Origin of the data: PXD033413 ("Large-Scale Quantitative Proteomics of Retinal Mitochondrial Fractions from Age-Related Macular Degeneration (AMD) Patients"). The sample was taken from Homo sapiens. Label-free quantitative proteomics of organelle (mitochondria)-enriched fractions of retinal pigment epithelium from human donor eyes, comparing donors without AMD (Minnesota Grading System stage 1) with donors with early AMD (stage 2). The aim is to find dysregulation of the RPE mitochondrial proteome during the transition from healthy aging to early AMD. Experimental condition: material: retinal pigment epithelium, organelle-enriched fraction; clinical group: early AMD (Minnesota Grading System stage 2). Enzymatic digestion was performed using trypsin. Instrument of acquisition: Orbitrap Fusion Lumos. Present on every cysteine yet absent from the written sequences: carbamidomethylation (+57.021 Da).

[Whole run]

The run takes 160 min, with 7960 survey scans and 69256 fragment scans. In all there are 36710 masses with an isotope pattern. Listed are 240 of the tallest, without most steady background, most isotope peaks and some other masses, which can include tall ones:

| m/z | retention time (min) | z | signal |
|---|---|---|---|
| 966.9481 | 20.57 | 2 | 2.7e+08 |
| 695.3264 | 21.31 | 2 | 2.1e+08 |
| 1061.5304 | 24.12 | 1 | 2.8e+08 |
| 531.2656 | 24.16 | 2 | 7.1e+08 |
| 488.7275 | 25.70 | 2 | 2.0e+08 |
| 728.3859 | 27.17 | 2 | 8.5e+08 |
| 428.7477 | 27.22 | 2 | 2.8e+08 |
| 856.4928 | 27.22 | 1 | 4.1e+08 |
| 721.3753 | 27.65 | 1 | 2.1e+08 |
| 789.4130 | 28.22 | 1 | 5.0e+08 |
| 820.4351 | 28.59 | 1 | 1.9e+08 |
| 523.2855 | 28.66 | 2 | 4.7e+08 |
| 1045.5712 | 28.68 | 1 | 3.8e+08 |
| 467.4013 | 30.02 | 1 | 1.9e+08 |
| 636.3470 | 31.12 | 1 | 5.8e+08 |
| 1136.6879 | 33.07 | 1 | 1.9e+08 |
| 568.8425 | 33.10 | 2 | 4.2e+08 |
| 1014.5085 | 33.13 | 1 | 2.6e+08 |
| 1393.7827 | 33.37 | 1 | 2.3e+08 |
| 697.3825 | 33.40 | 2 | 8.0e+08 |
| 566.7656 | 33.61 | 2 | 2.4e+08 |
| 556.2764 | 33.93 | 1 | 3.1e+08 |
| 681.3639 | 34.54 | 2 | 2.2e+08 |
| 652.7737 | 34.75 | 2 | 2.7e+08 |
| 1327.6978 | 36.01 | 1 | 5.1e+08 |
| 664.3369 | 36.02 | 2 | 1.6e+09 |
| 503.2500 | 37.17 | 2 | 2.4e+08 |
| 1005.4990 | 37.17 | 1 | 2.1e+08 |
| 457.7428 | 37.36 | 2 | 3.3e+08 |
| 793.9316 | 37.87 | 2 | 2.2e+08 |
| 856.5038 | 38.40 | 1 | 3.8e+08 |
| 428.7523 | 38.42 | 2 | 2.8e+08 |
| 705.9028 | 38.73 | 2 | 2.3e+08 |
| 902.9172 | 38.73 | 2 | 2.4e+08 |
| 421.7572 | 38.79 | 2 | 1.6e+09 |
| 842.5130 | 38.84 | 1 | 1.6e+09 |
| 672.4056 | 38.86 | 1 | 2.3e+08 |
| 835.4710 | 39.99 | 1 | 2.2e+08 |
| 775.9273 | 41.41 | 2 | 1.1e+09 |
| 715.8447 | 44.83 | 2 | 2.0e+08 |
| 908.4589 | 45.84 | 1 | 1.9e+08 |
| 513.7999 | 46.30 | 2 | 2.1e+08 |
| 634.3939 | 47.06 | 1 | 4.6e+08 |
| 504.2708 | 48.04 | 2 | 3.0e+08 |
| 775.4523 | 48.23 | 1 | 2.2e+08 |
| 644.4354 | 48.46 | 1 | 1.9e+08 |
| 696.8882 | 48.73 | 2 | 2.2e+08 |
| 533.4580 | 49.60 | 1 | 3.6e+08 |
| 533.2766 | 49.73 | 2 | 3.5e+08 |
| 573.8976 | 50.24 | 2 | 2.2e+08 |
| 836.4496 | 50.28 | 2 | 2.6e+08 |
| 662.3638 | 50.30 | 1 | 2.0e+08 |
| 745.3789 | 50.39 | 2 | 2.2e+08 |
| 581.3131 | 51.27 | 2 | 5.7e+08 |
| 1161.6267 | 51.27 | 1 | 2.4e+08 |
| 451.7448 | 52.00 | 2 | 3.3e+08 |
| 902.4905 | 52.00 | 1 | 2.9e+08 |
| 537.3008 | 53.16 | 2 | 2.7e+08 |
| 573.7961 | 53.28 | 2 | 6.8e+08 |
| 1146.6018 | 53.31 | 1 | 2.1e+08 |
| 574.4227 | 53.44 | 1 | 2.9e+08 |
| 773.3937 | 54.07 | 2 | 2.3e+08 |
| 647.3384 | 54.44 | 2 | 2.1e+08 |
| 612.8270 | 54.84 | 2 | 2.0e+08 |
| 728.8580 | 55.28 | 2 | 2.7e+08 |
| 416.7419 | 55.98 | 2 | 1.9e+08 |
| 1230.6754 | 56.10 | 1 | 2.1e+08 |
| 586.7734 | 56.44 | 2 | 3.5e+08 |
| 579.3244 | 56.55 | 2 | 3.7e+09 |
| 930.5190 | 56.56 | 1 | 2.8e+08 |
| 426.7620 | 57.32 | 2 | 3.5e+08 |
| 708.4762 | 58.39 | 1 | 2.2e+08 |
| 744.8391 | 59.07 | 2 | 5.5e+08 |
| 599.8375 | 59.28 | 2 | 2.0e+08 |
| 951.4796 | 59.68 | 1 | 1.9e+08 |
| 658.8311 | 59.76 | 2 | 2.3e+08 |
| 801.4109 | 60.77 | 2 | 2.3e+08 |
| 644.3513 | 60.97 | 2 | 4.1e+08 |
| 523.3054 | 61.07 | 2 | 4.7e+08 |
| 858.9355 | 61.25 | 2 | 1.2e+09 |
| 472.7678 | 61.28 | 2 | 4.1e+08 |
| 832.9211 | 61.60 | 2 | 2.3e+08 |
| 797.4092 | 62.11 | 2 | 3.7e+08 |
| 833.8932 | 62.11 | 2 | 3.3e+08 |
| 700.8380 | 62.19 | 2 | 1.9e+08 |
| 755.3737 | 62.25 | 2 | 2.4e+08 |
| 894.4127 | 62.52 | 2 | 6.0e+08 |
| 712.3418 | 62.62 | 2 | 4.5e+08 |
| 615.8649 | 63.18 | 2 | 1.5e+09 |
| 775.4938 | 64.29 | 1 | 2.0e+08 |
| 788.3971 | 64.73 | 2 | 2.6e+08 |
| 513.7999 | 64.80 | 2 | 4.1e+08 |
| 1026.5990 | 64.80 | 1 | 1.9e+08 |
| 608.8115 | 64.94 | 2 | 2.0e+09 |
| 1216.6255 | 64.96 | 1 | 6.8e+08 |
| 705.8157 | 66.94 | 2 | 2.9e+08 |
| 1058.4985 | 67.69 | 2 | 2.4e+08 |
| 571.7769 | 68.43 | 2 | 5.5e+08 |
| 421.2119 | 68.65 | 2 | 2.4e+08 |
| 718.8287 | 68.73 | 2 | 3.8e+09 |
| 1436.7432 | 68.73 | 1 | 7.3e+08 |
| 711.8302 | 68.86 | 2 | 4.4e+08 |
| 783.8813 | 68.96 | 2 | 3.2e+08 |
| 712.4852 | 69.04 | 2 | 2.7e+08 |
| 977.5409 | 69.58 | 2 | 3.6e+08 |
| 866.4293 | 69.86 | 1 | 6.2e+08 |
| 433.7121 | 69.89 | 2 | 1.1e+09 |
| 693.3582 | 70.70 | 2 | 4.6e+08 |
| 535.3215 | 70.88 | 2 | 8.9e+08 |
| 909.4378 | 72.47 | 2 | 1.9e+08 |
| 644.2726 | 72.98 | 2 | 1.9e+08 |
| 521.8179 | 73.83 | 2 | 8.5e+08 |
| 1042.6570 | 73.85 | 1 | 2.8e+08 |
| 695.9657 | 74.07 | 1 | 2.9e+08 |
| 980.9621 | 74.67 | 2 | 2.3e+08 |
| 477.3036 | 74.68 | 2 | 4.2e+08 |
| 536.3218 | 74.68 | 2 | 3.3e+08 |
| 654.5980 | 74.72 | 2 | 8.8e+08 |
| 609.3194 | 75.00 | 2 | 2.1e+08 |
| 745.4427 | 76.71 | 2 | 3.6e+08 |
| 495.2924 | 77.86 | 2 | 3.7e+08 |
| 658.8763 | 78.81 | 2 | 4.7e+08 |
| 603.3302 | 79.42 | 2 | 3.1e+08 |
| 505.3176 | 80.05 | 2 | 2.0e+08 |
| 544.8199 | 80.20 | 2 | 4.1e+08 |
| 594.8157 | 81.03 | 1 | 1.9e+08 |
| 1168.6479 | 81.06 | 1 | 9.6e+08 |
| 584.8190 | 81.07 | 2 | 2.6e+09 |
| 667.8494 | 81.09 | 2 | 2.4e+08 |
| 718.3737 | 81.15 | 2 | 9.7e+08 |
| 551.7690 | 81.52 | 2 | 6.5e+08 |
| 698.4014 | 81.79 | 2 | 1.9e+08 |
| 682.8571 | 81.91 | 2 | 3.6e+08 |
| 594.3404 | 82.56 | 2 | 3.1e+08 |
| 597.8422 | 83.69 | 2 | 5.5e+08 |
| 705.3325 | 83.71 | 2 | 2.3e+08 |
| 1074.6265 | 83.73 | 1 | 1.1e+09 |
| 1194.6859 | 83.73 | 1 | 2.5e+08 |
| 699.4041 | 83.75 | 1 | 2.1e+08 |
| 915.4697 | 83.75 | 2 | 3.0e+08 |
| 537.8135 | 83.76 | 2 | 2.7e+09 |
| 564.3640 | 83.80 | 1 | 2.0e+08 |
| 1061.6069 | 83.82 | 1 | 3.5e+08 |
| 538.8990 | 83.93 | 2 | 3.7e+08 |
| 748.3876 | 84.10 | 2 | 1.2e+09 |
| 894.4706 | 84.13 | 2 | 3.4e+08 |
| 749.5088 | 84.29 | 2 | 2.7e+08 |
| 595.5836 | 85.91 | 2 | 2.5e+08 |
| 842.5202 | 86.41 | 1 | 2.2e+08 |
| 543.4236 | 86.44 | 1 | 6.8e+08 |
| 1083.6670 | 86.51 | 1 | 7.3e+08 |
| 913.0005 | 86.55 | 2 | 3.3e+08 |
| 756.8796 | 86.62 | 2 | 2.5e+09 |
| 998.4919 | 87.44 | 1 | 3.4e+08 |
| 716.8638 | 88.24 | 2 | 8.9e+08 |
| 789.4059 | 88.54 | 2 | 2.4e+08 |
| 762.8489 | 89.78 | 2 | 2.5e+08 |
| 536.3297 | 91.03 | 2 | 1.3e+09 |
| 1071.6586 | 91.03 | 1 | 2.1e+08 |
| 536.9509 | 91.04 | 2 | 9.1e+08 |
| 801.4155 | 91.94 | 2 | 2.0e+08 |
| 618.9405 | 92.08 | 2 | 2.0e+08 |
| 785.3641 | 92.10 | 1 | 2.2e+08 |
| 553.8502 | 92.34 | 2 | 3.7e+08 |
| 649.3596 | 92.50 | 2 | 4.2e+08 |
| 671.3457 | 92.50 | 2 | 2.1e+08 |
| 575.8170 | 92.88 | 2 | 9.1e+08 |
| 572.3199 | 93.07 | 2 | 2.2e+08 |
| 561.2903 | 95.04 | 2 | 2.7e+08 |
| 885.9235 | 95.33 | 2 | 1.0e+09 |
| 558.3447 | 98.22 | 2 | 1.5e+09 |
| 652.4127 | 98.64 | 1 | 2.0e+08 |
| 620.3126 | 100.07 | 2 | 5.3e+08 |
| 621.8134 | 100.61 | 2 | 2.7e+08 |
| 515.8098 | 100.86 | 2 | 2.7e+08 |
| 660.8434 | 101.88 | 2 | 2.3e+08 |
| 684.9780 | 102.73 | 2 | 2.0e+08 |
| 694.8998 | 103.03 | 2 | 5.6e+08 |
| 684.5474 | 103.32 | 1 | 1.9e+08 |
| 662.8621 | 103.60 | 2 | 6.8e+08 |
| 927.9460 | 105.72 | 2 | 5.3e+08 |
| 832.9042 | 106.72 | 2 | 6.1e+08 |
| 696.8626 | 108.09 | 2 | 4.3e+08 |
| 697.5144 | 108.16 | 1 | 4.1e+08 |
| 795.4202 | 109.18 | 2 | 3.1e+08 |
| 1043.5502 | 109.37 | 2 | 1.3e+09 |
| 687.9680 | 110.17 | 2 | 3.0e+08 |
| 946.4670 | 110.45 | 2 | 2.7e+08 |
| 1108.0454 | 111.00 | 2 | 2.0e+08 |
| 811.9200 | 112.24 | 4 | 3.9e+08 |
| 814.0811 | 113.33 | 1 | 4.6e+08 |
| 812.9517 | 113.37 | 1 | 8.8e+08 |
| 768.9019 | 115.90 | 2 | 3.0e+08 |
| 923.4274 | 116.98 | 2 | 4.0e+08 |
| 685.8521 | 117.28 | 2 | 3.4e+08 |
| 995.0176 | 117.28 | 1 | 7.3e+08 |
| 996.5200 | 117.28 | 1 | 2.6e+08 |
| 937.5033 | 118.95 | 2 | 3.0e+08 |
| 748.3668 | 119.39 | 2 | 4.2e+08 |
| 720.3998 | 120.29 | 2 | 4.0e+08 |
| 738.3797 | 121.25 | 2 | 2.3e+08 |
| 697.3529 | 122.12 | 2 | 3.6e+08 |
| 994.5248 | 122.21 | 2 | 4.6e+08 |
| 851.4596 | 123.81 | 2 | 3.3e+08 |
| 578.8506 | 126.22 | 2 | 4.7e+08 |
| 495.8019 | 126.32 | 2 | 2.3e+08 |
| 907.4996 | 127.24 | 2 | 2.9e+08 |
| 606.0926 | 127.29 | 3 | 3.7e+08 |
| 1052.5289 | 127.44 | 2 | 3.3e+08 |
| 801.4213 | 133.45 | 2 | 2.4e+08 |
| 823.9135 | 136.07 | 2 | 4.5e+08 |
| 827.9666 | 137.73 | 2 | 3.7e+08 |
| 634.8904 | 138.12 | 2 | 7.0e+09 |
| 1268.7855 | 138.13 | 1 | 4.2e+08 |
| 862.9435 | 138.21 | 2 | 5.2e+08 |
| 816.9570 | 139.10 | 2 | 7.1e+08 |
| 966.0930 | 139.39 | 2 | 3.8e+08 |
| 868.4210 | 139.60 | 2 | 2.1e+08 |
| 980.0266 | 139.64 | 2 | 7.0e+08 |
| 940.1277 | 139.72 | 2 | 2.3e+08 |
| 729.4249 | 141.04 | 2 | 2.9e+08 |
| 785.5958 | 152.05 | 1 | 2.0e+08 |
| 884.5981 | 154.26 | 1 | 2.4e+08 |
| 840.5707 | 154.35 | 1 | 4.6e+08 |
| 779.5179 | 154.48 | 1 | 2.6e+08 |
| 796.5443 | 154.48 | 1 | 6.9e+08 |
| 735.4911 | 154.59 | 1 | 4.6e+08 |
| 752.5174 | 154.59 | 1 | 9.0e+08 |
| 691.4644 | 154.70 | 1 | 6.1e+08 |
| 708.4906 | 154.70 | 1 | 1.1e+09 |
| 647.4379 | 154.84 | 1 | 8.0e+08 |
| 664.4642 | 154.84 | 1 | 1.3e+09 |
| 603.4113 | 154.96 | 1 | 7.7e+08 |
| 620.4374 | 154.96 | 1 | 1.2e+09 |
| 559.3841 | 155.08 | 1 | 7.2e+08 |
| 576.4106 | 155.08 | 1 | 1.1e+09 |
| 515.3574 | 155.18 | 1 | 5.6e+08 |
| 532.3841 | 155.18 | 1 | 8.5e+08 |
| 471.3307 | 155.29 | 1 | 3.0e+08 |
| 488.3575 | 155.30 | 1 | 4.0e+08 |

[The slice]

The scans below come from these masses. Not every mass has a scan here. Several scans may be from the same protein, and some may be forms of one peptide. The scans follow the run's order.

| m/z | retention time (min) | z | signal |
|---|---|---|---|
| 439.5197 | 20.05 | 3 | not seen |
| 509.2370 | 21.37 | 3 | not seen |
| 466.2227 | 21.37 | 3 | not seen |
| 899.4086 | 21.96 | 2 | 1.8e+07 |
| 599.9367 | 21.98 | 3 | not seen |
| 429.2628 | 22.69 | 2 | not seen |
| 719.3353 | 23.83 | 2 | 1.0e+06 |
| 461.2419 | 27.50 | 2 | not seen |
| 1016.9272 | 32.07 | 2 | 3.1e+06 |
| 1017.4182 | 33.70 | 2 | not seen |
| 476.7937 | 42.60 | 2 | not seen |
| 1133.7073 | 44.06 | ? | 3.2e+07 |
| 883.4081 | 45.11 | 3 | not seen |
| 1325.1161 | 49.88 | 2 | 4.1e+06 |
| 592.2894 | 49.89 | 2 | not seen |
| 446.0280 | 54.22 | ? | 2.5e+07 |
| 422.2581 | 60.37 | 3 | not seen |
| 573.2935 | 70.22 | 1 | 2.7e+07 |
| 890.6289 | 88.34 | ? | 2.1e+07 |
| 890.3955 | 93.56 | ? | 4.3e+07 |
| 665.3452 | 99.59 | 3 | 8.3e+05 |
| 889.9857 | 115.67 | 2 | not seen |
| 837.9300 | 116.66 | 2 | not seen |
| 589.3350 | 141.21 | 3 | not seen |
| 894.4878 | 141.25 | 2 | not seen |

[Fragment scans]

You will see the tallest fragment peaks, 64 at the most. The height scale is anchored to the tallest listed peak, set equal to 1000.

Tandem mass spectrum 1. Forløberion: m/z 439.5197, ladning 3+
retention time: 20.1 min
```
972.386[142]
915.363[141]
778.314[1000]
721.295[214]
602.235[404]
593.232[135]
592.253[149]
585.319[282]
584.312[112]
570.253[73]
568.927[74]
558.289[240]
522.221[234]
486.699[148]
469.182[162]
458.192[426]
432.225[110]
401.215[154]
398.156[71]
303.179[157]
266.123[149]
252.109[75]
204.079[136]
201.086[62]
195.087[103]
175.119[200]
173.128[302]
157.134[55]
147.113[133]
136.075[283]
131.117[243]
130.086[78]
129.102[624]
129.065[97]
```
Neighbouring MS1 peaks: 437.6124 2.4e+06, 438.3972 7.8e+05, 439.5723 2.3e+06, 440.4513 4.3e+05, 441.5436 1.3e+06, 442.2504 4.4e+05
Leading candidate: LCAGHGECEAGR 99%
Fragment matches: 778.314 (y7), 458.192 (y8 2+), 602.235 (y11 2+), 522.221 (y10 2+), 721.295 (y6), 175.119 (y1), 303.179 (y3), 266.123 (internal-AGH), 592.253 (y5), 486.699 (y9 2+), 972.386 (y9), 915.363 (y8), 593.232 (y11-H2O 2+), 432.225 (y4), 195.087 (internal-GH), 129.065 (internal-AG), 252.109 (internal-GHG), 201.086 (internal-EA)

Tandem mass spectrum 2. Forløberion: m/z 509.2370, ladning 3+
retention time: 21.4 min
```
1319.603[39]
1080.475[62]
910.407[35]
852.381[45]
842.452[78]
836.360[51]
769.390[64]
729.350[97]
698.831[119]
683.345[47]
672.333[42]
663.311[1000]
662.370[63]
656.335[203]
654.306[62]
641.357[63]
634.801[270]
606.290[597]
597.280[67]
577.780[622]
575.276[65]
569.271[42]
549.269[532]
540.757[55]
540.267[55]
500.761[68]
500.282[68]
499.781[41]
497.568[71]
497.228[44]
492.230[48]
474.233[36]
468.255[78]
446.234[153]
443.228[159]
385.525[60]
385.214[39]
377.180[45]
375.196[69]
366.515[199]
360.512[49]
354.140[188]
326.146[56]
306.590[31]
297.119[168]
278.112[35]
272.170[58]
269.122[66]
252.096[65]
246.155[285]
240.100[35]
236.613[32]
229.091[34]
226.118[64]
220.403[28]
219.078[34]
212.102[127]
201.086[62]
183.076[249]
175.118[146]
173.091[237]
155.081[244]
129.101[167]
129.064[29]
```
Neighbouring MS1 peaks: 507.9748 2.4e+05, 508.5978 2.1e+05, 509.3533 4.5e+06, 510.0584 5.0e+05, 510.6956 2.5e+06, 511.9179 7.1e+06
Leading candidate: EAGGGGPDRGPEAEAR 99%
Fragment matches: 663.311 (y14 2+), 577.780 (y11 2+), 606.290 (y12 2+), 549.269 (y10 2+), 246.155 (y2), 634.801 (y13 2+), 183.076 (b2-H2O), 155.081 (internal-GP), 173.091 (a2), 354.140 (b5-H2O), 297.119 (b4-H2O), 443.228 (y8 2+), 446.234 (y4), 175.118 (y1), 212.102 (internal-GGP), 698.831 (y15 2+), 729.350 (y7), 375.196 (y3), 597.280 (y12-H2O 2+), 269.122 (internal-GGGP), 575.276 (y5), 201.086 (b2), 1080.475 (b12), 654.306 (y14-H2O 2+), 540.757 (y10-NH3 2+), 540.267 (y10-H2O 2+), 836.360 (b10-H2O), 492.230 (y9-NH3 2+), 672.333 (y6), 569.271 (y11-NH3 2+), 240.100 (b3-H2O), 229.091 (internal-GGGG), 129.064 (internal-AG)

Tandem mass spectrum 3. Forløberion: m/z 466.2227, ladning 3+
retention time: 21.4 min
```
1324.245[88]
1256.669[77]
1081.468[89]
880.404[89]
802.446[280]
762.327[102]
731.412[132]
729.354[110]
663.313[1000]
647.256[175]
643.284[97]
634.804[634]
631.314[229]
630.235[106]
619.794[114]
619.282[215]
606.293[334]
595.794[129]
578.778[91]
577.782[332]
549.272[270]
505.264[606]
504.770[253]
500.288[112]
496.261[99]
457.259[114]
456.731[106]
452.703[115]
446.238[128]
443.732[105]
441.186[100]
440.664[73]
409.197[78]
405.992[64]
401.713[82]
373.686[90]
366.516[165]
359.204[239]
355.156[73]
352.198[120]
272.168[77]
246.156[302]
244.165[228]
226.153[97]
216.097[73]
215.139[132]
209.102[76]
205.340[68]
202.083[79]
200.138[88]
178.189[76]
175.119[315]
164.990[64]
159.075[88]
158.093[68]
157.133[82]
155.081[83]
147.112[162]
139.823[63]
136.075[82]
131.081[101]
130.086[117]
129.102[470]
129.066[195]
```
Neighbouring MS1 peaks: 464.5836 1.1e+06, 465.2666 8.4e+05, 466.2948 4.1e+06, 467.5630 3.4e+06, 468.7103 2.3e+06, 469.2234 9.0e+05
Against scan 2, this peptide measures about 129.04 Da lighter. Recurring here: that scan's y2, y4, y7, y10 2+, y11 2+, y12 2+, y13 2+ and y14 2+.
Leading candidate: AGGGGPDRGPEAEAR 99%
Fragment matches: 663.313 (y14 2+), 634.804 (y13 2+), 606.293 (y12 2+), 577.782 (y11 2+), 175.119 (y1), 246.156 (y2), 549.272 (y10 2+), 129.066 (b2), 446.238 (y4), 729.354 (y7), 158.093 (a3)

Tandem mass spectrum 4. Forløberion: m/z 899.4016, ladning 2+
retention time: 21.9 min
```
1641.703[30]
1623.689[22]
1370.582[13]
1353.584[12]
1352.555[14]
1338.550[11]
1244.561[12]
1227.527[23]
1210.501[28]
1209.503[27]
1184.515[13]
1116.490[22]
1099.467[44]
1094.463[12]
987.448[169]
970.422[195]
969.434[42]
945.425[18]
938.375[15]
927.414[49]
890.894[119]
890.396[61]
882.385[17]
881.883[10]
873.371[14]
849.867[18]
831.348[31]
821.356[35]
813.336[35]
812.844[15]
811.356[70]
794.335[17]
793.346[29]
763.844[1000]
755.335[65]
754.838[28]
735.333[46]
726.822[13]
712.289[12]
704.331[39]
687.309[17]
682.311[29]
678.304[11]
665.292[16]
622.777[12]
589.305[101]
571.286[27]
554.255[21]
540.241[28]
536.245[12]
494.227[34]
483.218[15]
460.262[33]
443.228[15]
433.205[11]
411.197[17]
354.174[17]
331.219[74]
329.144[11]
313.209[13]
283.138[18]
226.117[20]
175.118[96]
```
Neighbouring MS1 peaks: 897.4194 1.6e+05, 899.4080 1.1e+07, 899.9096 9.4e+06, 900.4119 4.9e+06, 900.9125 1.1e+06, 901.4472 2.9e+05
Leading candidate: VGDGPQQEPGEDEERR 99%
Fragment matches: 763.844 (y13 2+), 970.422 (y8-NH3), 987.448 (y8), 890.894 (p-NH3 2+), 589.305 (y4), 175.118 (y1), 331.219 (y2), 811.356 (b8), 755.335 (y13-NH3 2+), 890.396 (y7), 735.333 (y12 2+), 1099.467 (y9-NH3), 969.434 (y8-H2O), 704.331 (y5), 821.356 (y14 2+), 494.227 (y8 2+), 460.262 (y3), 1641.703 (y14), 682.311 (b7), 793.346 (b8-H2O), 1210.501 (b12 isotope), 754.838 (y13-H2O 2+), 1209.503 (b12), 1227.527 (y10-NH3), 1116.490 (y9), 1623.689 (b15), 554.255 (b6), 226.117 (internal-PQ), 849.867 (y15 2+), 283.138 (internal-GPQ), 411.197 (internal-GPQQ), 794.335 (b8-NH3), 687.309 (y5-NH3), 354.174 (internal-PQQ), 665.292 (b7-NH3), 812.844 (y14-NH3 2+), 483.218 (internal-PQQE), 873.371 (y7-NH3), 726.822 (y12-NH3 2+), 313.209 (y2-H2O), 536.245 (b6-H2O), 622.777 (y10 2+), 1094.463 (b11), 329.144 (b4), 1338.550 (b13)

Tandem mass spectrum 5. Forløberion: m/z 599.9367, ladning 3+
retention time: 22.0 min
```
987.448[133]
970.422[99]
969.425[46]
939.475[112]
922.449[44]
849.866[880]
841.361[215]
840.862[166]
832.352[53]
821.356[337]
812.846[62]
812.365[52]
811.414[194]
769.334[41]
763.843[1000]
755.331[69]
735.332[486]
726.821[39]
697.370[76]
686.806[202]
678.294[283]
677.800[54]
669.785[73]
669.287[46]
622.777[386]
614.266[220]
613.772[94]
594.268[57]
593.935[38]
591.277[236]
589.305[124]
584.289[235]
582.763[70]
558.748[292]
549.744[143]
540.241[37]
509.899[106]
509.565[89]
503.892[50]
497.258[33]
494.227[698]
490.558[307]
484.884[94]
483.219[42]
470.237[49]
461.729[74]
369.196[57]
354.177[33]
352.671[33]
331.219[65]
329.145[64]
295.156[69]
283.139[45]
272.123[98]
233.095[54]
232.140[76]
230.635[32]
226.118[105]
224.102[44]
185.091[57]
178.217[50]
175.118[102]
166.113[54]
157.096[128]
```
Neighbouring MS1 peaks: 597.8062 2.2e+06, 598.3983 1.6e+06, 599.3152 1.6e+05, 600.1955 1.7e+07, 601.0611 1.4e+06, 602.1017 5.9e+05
The same neutral mass as scan 4, in a different charge state and at about the same time. Recurring here: that scan's y4, y8, y8 2+, y10 2+, y12 2+, y13 2+, y14 2+ and y15 2+.
Leading candidate: VGDGPQQEPGEDEERR 99%
Fragment matches: 763.843 (y13 2+), 849.866 (y15 2+), 494.227 (y8 2+), 735.332 (y12 2+), 622.777 (y10 2+), 821.356 (y14 2+), 558.748 (y9 2+), 678.294 (y11-NH3 2+), 614.266 (y10-NH3 2+), 841.361 (y15-NH3 2+), 686.806 (y11 2+), 840.862 (y15-H2O 2+), 549.744 (y9-H2O 2+), 987.448 (y8), 157.096 (b2), 589.305 (y4), 509.899 (y13 3+ isotope), 226.118 (internal-PQ), 175.118 (y1), 970.422 (y8-NH3), 272.123 (b3), 613.772 (y10-H2O 2+), 509.565 (y13 3+), 295.156 (y4 2+), 755.331 (y13-NH3 2+), 331.219 (y2), 329.145 (b4), 812.846 (y14-NH3 2+), 594.268 (p-H2O 3+ isotope), 166.113 (y2 2+), 677.800 (y11-H2O 2+), 283.139 (internal-GPQ), 483.219 (internal-PQQE), 726.821 (y12-NH3 2+), 593.935 (p-H2O 3+), 352.671 (y5 2+), 354.177 (internal-PQQ), 230.635 (y3 2+)
Probable co-eluting peptide: EMQNLSQHGR, 2+, precursor 600.28. Ions: 232.140 (y2), 369.196 (y3), 497.258 (y4), 584.289 (y5), 697.370 (y6), 811.414 (y7), 939.475 (y8)

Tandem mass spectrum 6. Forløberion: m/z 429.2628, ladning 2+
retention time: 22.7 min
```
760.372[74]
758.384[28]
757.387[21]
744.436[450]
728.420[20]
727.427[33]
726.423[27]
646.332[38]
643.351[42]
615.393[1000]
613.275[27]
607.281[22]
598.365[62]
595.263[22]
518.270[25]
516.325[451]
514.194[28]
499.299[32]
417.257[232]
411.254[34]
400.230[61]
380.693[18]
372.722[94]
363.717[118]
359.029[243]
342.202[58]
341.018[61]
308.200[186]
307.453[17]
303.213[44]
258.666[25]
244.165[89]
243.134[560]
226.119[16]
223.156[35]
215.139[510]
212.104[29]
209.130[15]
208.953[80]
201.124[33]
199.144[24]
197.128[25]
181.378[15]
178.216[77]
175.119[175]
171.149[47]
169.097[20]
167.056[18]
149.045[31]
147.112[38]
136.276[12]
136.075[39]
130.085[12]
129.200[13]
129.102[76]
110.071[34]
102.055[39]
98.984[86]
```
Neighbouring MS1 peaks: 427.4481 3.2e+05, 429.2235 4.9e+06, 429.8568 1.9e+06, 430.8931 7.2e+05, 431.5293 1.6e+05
Leading candidate: IEVVNRK 70%; else LEVVNKR 20%
More than one peptide fits the precursor and some of the fragments.
Fragment matches (top candidate): 615.393 (y5), 243.134 (b2), 215.139 (a2), 516.325 (y4), 744.436 (y6), 417.257 (y3), 308.200 (y5 2+), 363.717 (y6-H2O 2+), 372.722 (y6 2+), 129.102 (y1-H2O), 598.365 (y5-NH3), 400.230 (y3-NH3), 342.202 (b3), 171.149 (internal-VV-CO), 303.213 (y2), 102.055 (imm. E), 147.112 (y1), 499.299 (y4-NH3), 726.423 (y6-H2O), 258.666 (y4 2+), 199.144 (internal-VV), 130.085 (y1-NH3)

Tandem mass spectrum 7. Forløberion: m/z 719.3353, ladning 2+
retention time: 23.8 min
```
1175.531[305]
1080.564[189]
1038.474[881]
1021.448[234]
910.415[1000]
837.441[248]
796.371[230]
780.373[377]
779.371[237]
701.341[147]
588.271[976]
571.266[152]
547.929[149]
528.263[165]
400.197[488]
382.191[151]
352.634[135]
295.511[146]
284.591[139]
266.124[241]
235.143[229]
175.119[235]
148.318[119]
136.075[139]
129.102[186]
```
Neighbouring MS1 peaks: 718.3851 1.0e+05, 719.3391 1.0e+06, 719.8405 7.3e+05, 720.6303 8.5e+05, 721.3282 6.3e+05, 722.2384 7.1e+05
Leading candidate: YVHQNFSSHYR 99%
Fragment matches: 910.415 (y7), 588.271 (y9 2+), 1038.474 (y8), 400.197 (b3), 1175.531 (y9), 266.124 (internal-HQ), 175.119 (y1), 1021.448 (y8-NH3), 796.371 (y6), 235.143 (a2), 382.191 (b3-H2O), 136.075 (imm. Y)

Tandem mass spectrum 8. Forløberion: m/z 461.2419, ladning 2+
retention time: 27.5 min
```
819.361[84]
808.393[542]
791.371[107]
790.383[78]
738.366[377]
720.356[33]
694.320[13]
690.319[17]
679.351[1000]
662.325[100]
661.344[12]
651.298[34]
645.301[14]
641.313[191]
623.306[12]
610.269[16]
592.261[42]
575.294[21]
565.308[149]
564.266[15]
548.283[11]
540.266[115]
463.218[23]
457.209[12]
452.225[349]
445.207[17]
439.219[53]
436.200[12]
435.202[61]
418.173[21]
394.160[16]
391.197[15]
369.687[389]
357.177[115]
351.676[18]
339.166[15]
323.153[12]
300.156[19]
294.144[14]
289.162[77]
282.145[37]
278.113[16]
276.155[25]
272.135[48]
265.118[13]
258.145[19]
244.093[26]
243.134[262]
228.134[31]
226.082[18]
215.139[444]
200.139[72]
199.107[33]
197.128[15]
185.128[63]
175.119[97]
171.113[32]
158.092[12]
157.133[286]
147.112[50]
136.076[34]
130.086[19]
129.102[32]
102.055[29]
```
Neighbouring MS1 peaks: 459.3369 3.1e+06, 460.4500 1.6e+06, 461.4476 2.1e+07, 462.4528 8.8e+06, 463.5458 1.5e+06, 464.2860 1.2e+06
Leading candidate: IENIYNR 99%
Fragment matches: 679.351 (y5), 808.393 (y6), 215.139 (a2), 452.225 (y3), 243.134 (b2), 565.308 (y4), 357.177 (b3), 791.371 (y6-NH3), 662.325 (y5-NH3), 175.119 (y1), 790.383 (y6-H2O), 289.162 (y2), 200.139 (internal-NI-CO), 435.202 (y3-NH3), 272.135 (y2-NH3), 136.076 (imm. Y), 228.134 (internal-NI), 102.055 (imm. E), 244.093 (internal-EN), 226.082 (internal-EN-H2O), 278.113 (internal-YN), 391.197 (internal-NIY), 339.166 (b3-H2O), 158.092 (y1-NH3), 548.283 (y4-NH3)
Probable co-eluting peptide: ALPTTYEK, 2+, precursor 461.75. Ions: 147.112 (y1), 185.128 (b2), 276.155 (y2), 439.219 (y3), 540.266 (y4), 641.313 (y5), 738.366 (y6)

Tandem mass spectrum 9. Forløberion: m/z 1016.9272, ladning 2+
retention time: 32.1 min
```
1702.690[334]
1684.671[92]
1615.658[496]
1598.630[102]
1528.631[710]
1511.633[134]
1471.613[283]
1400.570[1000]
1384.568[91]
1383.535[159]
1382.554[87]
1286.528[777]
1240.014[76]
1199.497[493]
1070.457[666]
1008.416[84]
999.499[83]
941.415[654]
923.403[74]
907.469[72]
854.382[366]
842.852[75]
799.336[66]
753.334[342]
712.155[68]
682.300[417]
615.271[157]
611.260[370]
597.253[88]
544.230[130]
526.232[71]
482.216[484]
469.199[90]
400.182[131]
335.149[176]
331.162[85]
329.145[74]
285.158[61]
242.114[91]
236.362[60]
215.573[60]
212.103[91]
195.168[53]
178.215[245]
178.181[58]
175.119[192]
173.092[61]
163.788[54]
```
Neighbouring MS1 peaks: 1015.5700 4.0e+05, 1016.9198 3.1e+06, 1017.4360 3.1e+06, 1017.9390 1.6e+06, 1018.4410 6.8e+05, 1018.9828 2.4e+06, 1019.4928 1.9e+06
Leading candidate: ATGTSSGANSEESTAAEFCR 99%
Fragment matches: 1400.570 (y12), 1286.528 (y11), 1528.631 (y14), 1070.457 (y9), 941.415 (y8), 1615.658 (y15), 1199.497 (y10), 482.216 (y3), 682.300 (y5), 611.260 (y4), 854.382 (y7), 753.334 (y6), 1702.690 (y16), 1471.613 (y13), 175.119 (y1), 335.149 (y2), 1383.535 (y12-NH3), 615.271 (b8-H2O), 400.182 (b5-H2O), 544.230 (b7-H2O), 1598.630 (y15-NH3), 1684.671 (y16-H2O), 212.103 (b3-H2O), 1382.554 (y12-H2O), 331.162 (b4), 1008.416 (p-NH3 2+), 842.852 (y16-H2O 2+), 923.403 (y8-H2O), 799.336 (y15-H2O 2+), 173.092 (b2)

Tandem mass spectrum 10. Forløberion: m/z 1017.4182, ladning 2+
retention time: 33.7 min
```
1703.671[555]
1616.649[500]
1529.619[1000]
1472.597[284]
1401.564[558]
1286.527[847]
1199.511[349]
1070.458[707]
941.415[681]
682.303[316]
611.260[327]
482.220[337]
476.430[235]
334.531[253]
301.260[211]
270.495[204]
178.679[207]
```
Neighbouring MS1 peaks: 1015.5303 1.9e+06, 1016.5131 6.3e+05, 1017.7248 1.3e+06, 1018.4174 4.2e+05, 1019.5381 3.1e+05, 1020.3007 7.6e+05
Relative to scan 9, this peptide measures about 0.98 Da heavier. Shared peaks include scan 9's y3, y4, y5, y8, y9, y10 and y11. Shifted by that mass: that scan's y12 to 1401.564, y13 to 1472.597, y14 to 1529.619, y15 to 1616.649, y16 to 1703.671.
Leading candidate: ATGTSSGAN(+0.98)SEESTAAEFCR 99%
Fragment matches: 1529.619 (y14), 1286.527 (y11), 1070.458 (y9), 941.415 (y8), 1401.564 (y12), 1703.671 (y16), 1616.649 (y15), 1199.511 (y10), 482.220 (y3), 611.260 (y4), 682.303 (y5), 1472.597 (y13)

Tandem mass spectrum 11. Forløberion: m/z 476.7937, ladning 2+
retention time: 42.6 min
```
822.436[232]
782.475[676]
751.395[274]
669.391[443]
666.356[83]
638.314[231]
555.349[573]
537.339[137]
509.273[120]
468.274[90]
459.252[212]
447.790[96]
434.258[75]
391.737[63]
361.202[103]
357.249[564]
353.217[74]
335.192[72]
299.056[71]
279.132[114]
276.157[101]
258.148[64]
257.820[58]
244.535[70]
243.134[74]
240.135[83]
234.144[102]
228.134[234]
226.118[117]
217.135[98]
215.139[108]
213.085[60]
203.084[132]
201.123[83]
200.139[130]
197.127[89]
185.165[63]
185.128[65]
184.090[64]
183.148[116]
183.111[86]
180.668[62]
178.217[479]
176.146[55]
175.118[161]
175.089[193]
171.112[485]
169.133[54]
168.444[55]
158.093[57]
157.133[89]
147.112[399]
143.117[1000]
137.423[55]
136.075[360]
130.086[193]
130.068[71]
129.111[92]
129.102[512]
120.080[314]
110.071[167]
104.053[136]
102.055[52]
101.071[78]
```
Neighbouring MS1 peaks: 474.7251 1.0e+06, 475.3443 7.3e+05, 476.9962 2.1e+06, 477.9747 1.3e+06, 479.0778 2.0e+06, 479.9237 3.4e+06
Leading candidate: AVLNPTPIK 99%
Fragment matches: 143.117 (a2), 782.475 (y7), 555.349 (y5), 357.249 (y3), 129.102 (y1-H2O), 171.112 (b2), 669.391 (y6), 147.112 (y1), 228.134 (internal-LN), 130.086 (y1-NH3), 537.339 (y5-H2O), 200.139 (internal-LN-CO), 391.737 (y7 2+)
Probable co-eluting peptide: MAIESAGFK, 2+, precursor 477.24. Ions: 203.084 (b2), 509.273 (y5), 638.314 (y6), 751.395 (y7), 822.436 (y8)

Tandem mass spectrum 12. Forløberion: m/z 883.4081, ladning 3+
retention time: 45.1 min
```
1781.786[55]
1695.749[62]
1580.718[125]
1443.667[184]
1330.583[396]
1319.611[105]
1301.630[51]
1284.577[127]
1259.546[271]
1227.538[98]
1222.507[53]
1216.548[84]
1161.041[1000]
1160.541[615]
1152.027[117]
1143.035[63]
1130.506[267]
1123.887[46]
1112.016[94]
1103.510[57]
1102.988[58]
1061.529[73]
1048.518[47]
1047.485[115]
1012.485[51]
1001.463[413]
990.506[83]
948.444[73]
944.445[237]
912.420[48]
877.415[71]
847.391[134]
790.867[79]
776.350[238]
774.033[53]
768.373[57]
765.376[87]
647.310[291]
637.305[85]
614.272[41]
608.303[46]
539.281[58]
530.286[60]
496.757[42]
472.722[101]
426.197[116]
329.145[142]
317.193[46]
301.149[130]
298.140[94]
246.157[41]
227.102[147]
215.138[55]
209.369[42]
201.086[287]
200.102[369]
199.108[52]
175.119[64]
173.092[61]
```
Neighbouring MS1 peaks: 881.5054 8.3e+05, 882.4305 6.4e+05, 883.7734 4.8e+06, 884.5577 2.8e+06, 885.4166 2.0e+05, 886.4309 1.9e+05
Leading candidate: GAAEPEAQLSNHLAEEGPAEGSGEAAR 99%
Fragment matches: 1161.041 (y23 2+ isotope), 1160.541 (y23 2+), 1001.463 (y11), 1330.583 (y14), 200.102 (b3), 647.310 (y7), 201.086 (internal-AE), 1259.546 (y13), 1130.506 (y12), 776.350 (y8), 944.445 (y10), 1443.667 (y15), 227.102 (internal-EP), 329.145 (b4), 847.391 (y9), 301.149 (a4), 1580.718 (y16), 1152.027 (y23-NH3 2+), 426.197 (b5), 1047.485 (y21 2+), 472.722 (y10 2+), 298.140 (internal-AEP), 1112.016 (y22 2+), 1216.548 (y24-NH3 2+), 790.867 (y16 2+), 175.119 (y1), 173.092 (internal-AE-CO), 539.281 (internal-PEAQL), 1103.510 (y22-NH3 2+), 1781.786 (y18), 199.108 (internal-EP-CO), 317.193 (y3), 246.157 (y2)

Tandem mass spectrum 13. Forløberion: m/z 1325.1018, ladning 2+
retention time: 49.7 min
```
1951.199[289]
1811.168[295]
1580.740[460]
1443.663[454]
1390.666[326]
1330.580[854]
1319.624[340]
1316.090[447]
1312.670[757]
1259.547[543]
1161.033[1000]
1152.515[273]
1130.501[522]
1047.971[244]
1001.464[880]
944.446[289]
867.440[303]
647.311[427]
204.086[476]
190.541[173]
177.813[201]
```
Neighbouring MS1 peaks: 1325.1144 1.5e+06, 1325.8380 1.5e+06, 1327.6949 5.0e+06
Relative to scan 12, the neutral mass is about 0.99 Da heavier. The peaks in common include that scan's y7, y10, y11, y12, y13, y14, y15 and y16. Moved by the same mass, divided by the ion's charge: that scan's y21 2+ to 1047.971, y23 2+ to 1161.033.
Leading candidate: GAAEPEAQLSN(+0.98)HLAEEGPAEGSGEAAR 80%; else GAAEPEAQ(+0.98)LSNHLAEEGPAEGSGEAAR 10%
Same sequence; the site is what is uncertain.
Fragment matches (top candidate): 1161.033 (y23 2+), 1001.464 (y11), 1330.580 (y14), 1259.547 (y13), 1130.501 (y12), 1580.740 (y16), 1443.663 (y15), 1316.090 (p-H2O 2+), 647.311 (y7), 1319.624 (b13), 1390.666 (b14), 944.446 (y10), 1152.515 (y23-NH3 2+), 1047.971 (y21 2+)

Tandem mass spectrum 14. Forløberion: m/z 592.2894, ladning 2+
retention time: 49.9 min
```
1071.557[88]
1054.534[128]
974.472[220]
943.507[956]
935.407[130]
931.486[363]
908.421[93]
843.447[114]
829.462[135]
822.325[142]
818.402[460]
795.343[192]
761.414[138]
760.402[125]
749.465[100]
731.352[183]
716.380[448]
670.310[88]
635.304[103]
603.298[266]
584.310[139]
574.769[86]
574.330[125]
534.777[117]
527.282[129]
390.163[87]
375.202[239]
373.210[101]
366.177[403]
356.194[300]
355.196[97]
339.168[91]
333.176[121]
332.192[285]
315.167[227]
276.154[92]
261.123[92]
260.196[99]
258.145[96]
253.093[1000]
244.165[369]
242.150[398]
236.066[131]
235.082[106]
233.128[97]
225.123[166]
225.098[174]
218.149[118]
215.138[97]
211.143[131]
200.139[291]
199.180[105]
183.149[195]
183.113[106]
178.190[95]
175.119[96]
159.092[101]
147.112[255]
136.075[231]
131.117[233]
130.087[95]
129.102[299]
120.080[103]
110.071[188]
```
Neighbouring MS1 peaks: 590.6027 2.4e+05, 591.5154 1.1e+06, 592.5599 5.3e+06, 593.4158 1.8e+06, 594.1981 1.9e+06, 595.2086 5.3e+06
Leading candidate: DHLWNELEK 99%
Fragment matches: 253.093 (b2), 818.402 (y6), 366.177 (b3), 931.486 (y7), 129.102 (y1-H2O), 147.112 (y1), 795.343 (b6), 110.071 (imm. H), 225.098 (a2), 534.777 (y8 2+), 235.082 (b2-H2O), 159.092 (imm. W), 258.145 (y2-H2O), 130.087 (y1-NH3), 908.421 (b7), 276.154 (y2)
Probable co-eluting peptide: IQNILTEEPK, 2+, precursor 592.83. Ions: 242.150 (b2), 244.165 (y2), 356.194 (b3), 373.210 (y3), 603.298 (y5), 716.380 (y6), 829.462 (y7), 943.507 (y8)

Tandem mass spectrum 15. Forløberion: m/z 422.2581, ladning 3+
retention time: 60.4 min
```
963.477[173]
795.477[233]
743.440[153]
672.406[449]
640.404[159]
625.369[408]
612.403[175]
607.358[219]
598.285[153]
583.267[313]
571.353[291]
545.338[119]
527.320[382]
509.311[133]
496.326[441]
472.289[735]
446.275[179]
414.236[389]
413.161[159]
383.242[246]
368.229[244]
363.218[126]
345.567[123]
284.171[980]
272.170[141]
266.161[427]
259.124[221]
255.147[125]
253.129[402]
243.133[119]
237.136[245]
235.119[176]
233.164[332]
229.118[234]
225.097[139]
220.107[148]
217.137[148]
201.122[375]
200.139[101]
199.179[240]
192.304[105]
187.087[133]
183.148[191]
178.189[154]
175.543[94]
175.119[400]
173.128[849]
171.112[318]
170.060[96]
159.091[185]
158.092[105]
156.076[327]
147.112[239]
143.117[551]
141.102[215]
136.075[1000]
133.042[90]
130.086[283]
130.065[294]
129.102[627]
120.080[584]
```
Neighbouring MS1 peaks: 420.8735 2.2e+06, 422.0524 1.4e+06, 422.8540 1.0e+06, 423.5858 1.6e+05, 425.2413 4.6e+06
Leading candidate: KLDIGLELVHK 99%
Fragment matches: 284.171 (y2), 129.102 (y1-H2O), 496.326 (y4), 266.161 (y2-H2O), 625.369 (y5), 527.320 (b5), 130.086 (y1-NH3), 383.242 (y3), 147.112 (y1), 795.477 (y7), 607.358 (y5-H2O), 446.275 (y8-NH3 2+), 640.404 (b6), 509.311 (b5-H2O)

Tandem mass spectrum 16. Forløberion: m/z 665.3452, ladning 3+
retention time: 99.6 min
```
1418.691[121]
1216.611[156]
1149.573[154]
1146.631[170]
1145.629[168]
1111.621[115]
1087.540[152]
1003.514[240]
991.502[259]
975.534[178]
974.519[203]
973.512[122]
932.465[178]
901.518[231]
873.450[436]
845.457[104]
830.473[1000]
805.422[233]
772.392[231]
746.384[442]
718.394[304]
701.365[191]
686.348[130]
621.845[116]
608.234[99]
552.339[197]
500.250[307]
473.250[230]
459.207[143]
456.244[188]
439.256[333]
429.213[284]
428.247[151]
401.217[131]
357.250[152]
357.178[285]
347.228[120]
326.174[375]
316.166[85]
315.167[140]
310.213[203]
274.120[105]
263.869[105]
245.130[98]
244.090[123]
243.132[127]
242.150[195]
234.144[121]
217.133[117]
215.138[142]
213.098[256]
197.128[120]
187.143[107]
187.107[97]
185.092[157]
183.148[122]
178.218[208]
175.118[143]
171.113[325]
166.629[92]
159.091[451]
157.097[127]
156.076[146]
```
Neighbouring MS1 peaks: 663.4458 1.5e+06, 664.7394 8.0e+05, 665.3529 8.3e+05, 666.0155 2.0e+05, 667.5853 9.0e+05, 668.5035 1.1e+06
Leading candidate: YRESPLVSAWSEELISK 90%
Fragment matches: 159.091 (imm. W), 746.384 (b6), 718.394 (y6), 991.502 (y8), 1003.514 (b9), 805.422 (y7), 310.213 (internal-PLV), 701.365 (y6-NH3), 1149.573 (y10), 459.207 (internal-SEEL), 234.144 (y2), 347.228 (y3), 845.457 (b7)

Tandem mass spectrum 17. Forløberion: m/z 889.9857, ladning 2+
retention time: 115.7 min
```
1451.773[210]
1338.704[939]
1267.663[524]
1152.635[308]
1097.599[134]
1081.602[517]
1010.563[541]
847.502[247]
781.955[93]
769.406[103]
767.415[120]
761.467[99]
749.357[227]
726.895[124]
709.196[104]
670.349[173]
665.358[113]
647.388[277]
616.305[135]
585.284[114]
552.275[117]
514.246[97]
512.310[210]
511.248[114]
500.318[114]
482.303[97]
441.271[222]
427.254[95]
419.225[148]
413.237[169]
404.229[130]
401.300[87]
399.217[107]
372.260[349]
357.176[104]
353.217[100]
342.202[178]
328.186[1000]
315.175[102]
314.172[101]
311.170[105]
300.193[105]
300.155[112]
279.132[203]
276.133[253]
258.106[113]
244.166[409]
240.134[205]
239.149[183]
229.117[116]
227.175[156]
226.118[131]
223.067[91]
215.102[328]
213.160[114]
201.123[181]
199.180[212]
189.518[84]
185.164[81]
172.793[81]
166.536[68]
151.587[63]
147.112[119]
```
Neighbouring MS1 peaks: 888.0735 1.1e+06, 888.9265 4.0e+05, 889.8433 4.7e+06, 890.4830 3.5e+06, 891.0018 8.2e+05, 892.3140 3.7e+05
Leading candidate: VDIIADAAYSIFQKPK 99%
Fragment matches: 328.186 (b3), 1338.704 (y12), 1010.563 (y8), 1267.663 (y11), 1081.602 (y9), 244.166 (y2), 372.260 (y3), 215.102 (b2), 1152.635 (y10), 647.388 (y5), 276.133 (internal-FQ), 847.502 (y7), 441.271 (b4), 199.180 (internal-II-CO), 1451.773 (y13), 512.310 (b5), 201.123 (internal-SI), 342.202 (internal-DII), 413.237 (internal-DIIA), 227.175 (internal-II), 404.229 (internal-FQK), 147.112 (y1), 229.117 (internal-DI), 500.318 (y4), 258.106 (internal-ADA), 300.155 (internal-IAD), 300.193 (a3), 769.406 (b8)

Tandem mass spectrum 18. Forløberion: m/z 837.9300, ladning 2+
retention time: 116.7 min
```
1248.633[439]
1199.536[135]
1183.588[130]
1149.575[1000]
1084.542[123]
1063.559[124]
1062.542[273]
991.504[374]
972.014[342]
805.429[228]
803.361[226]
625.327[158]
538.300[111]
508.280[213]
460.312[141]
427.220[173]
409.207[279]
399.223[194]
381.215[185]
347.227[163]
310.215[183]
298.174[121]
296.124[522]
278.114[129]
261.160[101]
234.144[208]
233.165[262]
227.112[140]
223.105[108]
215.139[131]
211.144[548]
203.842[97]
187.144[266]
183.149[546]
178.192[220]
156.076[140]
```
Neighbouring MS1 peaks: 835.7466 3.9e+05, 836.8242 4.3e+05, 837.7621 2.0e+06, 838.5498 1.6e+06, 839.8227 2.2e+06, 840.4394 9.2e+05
Compared with scan 16, this peptide measures about 319.17 Da lighter. The peaks in common include that scan's y2, y3, y7, y8 and y10. Moved by the same mass: scan 16's b6 to 427.220 (b4 here).
Leading candidate: ESPLVSAWSEELISK 99%
Fragment matches: 1149.575 (y10), 211.144 (internal-PL), 183.149 (internal-PL-CO), 296.124 (b3-H2O), 1248.633 (y11), 991.504 (y8), 409.207 (b4-H2O), 1062.542 (y9), 805.429 (y7), 508.280 (b5-H2O), 234.144 (y2), 399.223 (a4), 427.220 (b4), 347.227 (y3), 460.312 (y4), 298.174 (internal-SPL)

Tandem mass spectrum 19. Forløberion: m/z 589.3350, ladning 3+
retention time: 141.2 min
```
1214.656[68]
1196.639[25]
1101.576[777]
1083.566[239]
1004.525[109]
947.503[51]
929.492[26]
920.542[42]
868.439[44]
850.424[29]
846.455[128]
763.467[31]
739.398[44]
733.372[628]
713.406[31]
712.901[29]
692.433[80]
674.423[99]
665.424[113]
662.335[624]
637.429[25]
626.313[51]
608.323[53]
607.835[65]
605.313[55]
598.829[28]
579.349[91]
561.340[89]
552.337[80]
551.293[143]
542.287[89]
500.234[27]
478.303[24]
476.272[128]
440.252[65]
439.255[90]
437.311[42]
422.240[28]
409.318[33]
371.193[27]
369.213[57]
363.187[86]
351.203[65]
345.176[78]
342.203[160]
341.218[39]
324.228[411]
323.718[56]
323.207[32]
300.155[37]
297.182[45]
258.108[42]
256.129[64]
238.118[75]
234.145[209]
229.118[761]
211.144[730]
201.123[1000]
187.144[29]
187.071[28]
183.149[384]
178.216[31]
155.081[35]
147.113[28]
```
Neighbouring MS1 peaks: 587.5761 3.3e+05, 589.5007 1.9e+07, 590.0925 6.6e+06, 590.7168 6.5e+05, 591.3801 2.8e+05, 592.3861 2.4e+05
Leading candidate: DLLPLLPGTIAGEIESK 99%
Fragment matches: 201.123 (a2), 1101.576 (y11), 229.118 (b2), 211.144 (internal-LP), 733.372 (y7), 662.335 (y6), 324.228 (internal-LLP), 183.149 (internal-LP-CO), 1083.566 (y11-H2O), 234.145 (y2), 342.203 (b3), 551.293 (y11 2+), 476.272 (y4), 846.455 (y8), 665.424 (b6), 1004.525 (y10), 579.349 (internal-PLLPGT), 439.255 (b4), 542.287 (y11-H2O 2+), 363.187 (y3), 552.337 (b5), 345.176 (y3-H2O), 238.118 (internal-PGT-H2O), 1214.656 (y12), 607.835 (y12 2+), 440.252 (internal-PGTIA), 256.129 (internal-PGT), 369.213 (internal-LPGT), 605.313 (y5), 947.503 (y9), 920.542 (b9), 258.108 (internal-AGE), 437.311 (internal-LLPL), 300.155 (internal-GEI), 155.081 (internal-PG), 713.406 (y14 2+ isotope), 712.901 (y14 2+), 147.113 (y1), 187.071 (internal-GE), 598.829 (y12-H2O 2+), 371.193 (internal-IAGE), 929.492 (y9-H2O), 637.429 (a6), 478.303 (internal-PLLPG)

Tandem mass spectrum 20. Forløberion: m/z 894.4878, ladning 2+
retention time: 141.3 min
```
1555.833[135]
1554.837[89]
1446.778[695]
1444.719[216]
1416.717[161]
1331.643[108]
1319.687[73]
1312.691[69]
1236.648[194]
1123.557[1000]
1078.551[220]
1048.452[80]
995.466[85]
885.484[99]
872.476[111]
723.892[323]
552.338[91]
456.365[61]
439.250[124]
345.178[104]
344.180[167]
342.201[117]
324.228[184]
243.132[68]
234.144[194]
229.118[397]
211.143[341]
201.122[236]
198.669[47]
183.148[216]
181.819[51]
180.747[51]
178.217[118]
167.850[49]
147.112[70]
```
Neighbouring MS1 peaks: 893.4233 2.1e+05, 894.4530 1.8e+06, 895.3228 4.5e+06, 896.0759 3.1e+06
Against scan 19, this peptide measures about 21.98 Da heavier. The peaks in common include that scan's b2, b3, b4, b5, y1 and y2. Moved by the same mass, divided by the ion's charge: that scan's y11 to 1123.557, y12 to 1236.648, y14 2+ to 723.892.
Leading candidate: DLLPLLPGTIAGEIESK + a sodium ion in place of a proton (+21.982 Da) (site open) 90%
Fragment matches: 1123.557 (y11), 1446.778 (y14), 229.118 (b2), 211.143 (internal-LP), 723.892 (y14 2+), 201.122 (a2), 183.148 (internal-LP-CO), 234.144 (y2), 1236.648 (y12), 324.228 (internal-LLP), 1555.833 (b15 isotope), 439.250 (b4), 342.201 (b3), 345.178 (y3-H2O), 885.484 (p-H2O 2+), 552.338 (b5), 1554.837 (b15), 147.112 (y1), 243.132 (internal-IE)

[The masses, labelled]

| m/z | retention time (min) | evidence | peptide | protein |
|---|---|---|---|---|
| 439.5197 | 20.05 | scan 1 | LCAGHGECEAGR | ITGB8 |
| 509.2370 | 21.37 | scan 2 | EAGGGGPDRGPEAEAR | CLIC6 |
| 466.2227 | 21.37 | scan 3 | AGGGGPDRGPEAEAR | CLIC6 |
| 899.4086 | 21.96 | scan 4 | VGDGPQQEPGEDEERR | CLIC6 |
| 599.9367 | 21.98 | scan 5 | VGDGPQQEPGEDEERR | CLIC6 |
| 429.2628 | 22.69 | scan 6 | IEVVNRK (uncertain) | - |
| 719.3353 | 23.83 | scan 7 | YVHQNFSSHYR | RAB38 |
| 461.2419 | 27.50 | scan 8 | IENIYNR | ACSL5 |
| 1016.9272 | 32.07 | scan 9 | ATGTSSGANSEESTAAEFCR | STIM1 |
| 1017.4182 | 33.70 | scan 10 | ATGTSSGAN(+0.98)SEESTAAEFCR | STIM1 |
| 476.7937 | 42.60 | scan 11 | AVLNPTPIK | RHOG |
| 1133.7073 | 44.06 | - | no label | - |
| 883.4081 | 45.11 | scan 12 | GAAEPEAQLSNHLAEEGPAEGSGEAAR | CLIC6 |
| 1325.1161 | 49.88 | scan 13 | GAAEPEAQLSN(+0.98)HLAEEGPAEGSGEAAR (site uncertain) | CLIC6 |
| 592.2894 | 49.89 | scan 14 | DHLWNELEK | GOLGB1 |
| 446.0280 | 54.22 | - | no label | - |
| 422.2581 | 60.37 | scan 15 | KLDIGLELVHK | TDRKH |
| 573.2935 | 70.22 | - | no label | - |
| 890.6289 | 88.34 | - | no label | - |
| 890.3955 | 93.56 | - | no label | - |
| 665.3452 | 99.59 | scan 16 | YRESPLVSAWSEELISK | H6PD |
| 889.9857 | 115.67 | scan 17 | VDIIADAAYSIFQKPK | HSDL2 |
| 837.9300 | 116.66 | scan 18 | ESPLVSAWSEELISK | H6PD |
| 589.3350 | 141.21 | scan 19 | DLLPLLPGTIAGEIESK | ITGB8 |
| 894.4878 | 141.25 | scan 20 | DLLPLLPGTIAGEIESK, carrying a sodium ion in place of a proton (+21.982 Da) at an undetermined site | ITGB8 |

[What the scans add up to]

- Scans 1, 19 and 20: 2 peptides of Integrin beta-8 (ITGB8, P26012). These scans cover residues 353-369 and 560-571 of its 769 residues.
- Scans 2, 3, 4, 5, 12 and 13: 4 peptides of Chloride intracellular channel protein 6 (CLIC6, Q96NY7). These scans cover residues 59-74, 359-374 and 405-431 of its 704 residues.
- Scans 16 and 18: 2 peptides of GDH/6PGL endoplasmic bifunctional protein (H6PD, O95479). These scans cover residues 550-566 of its 791 residues.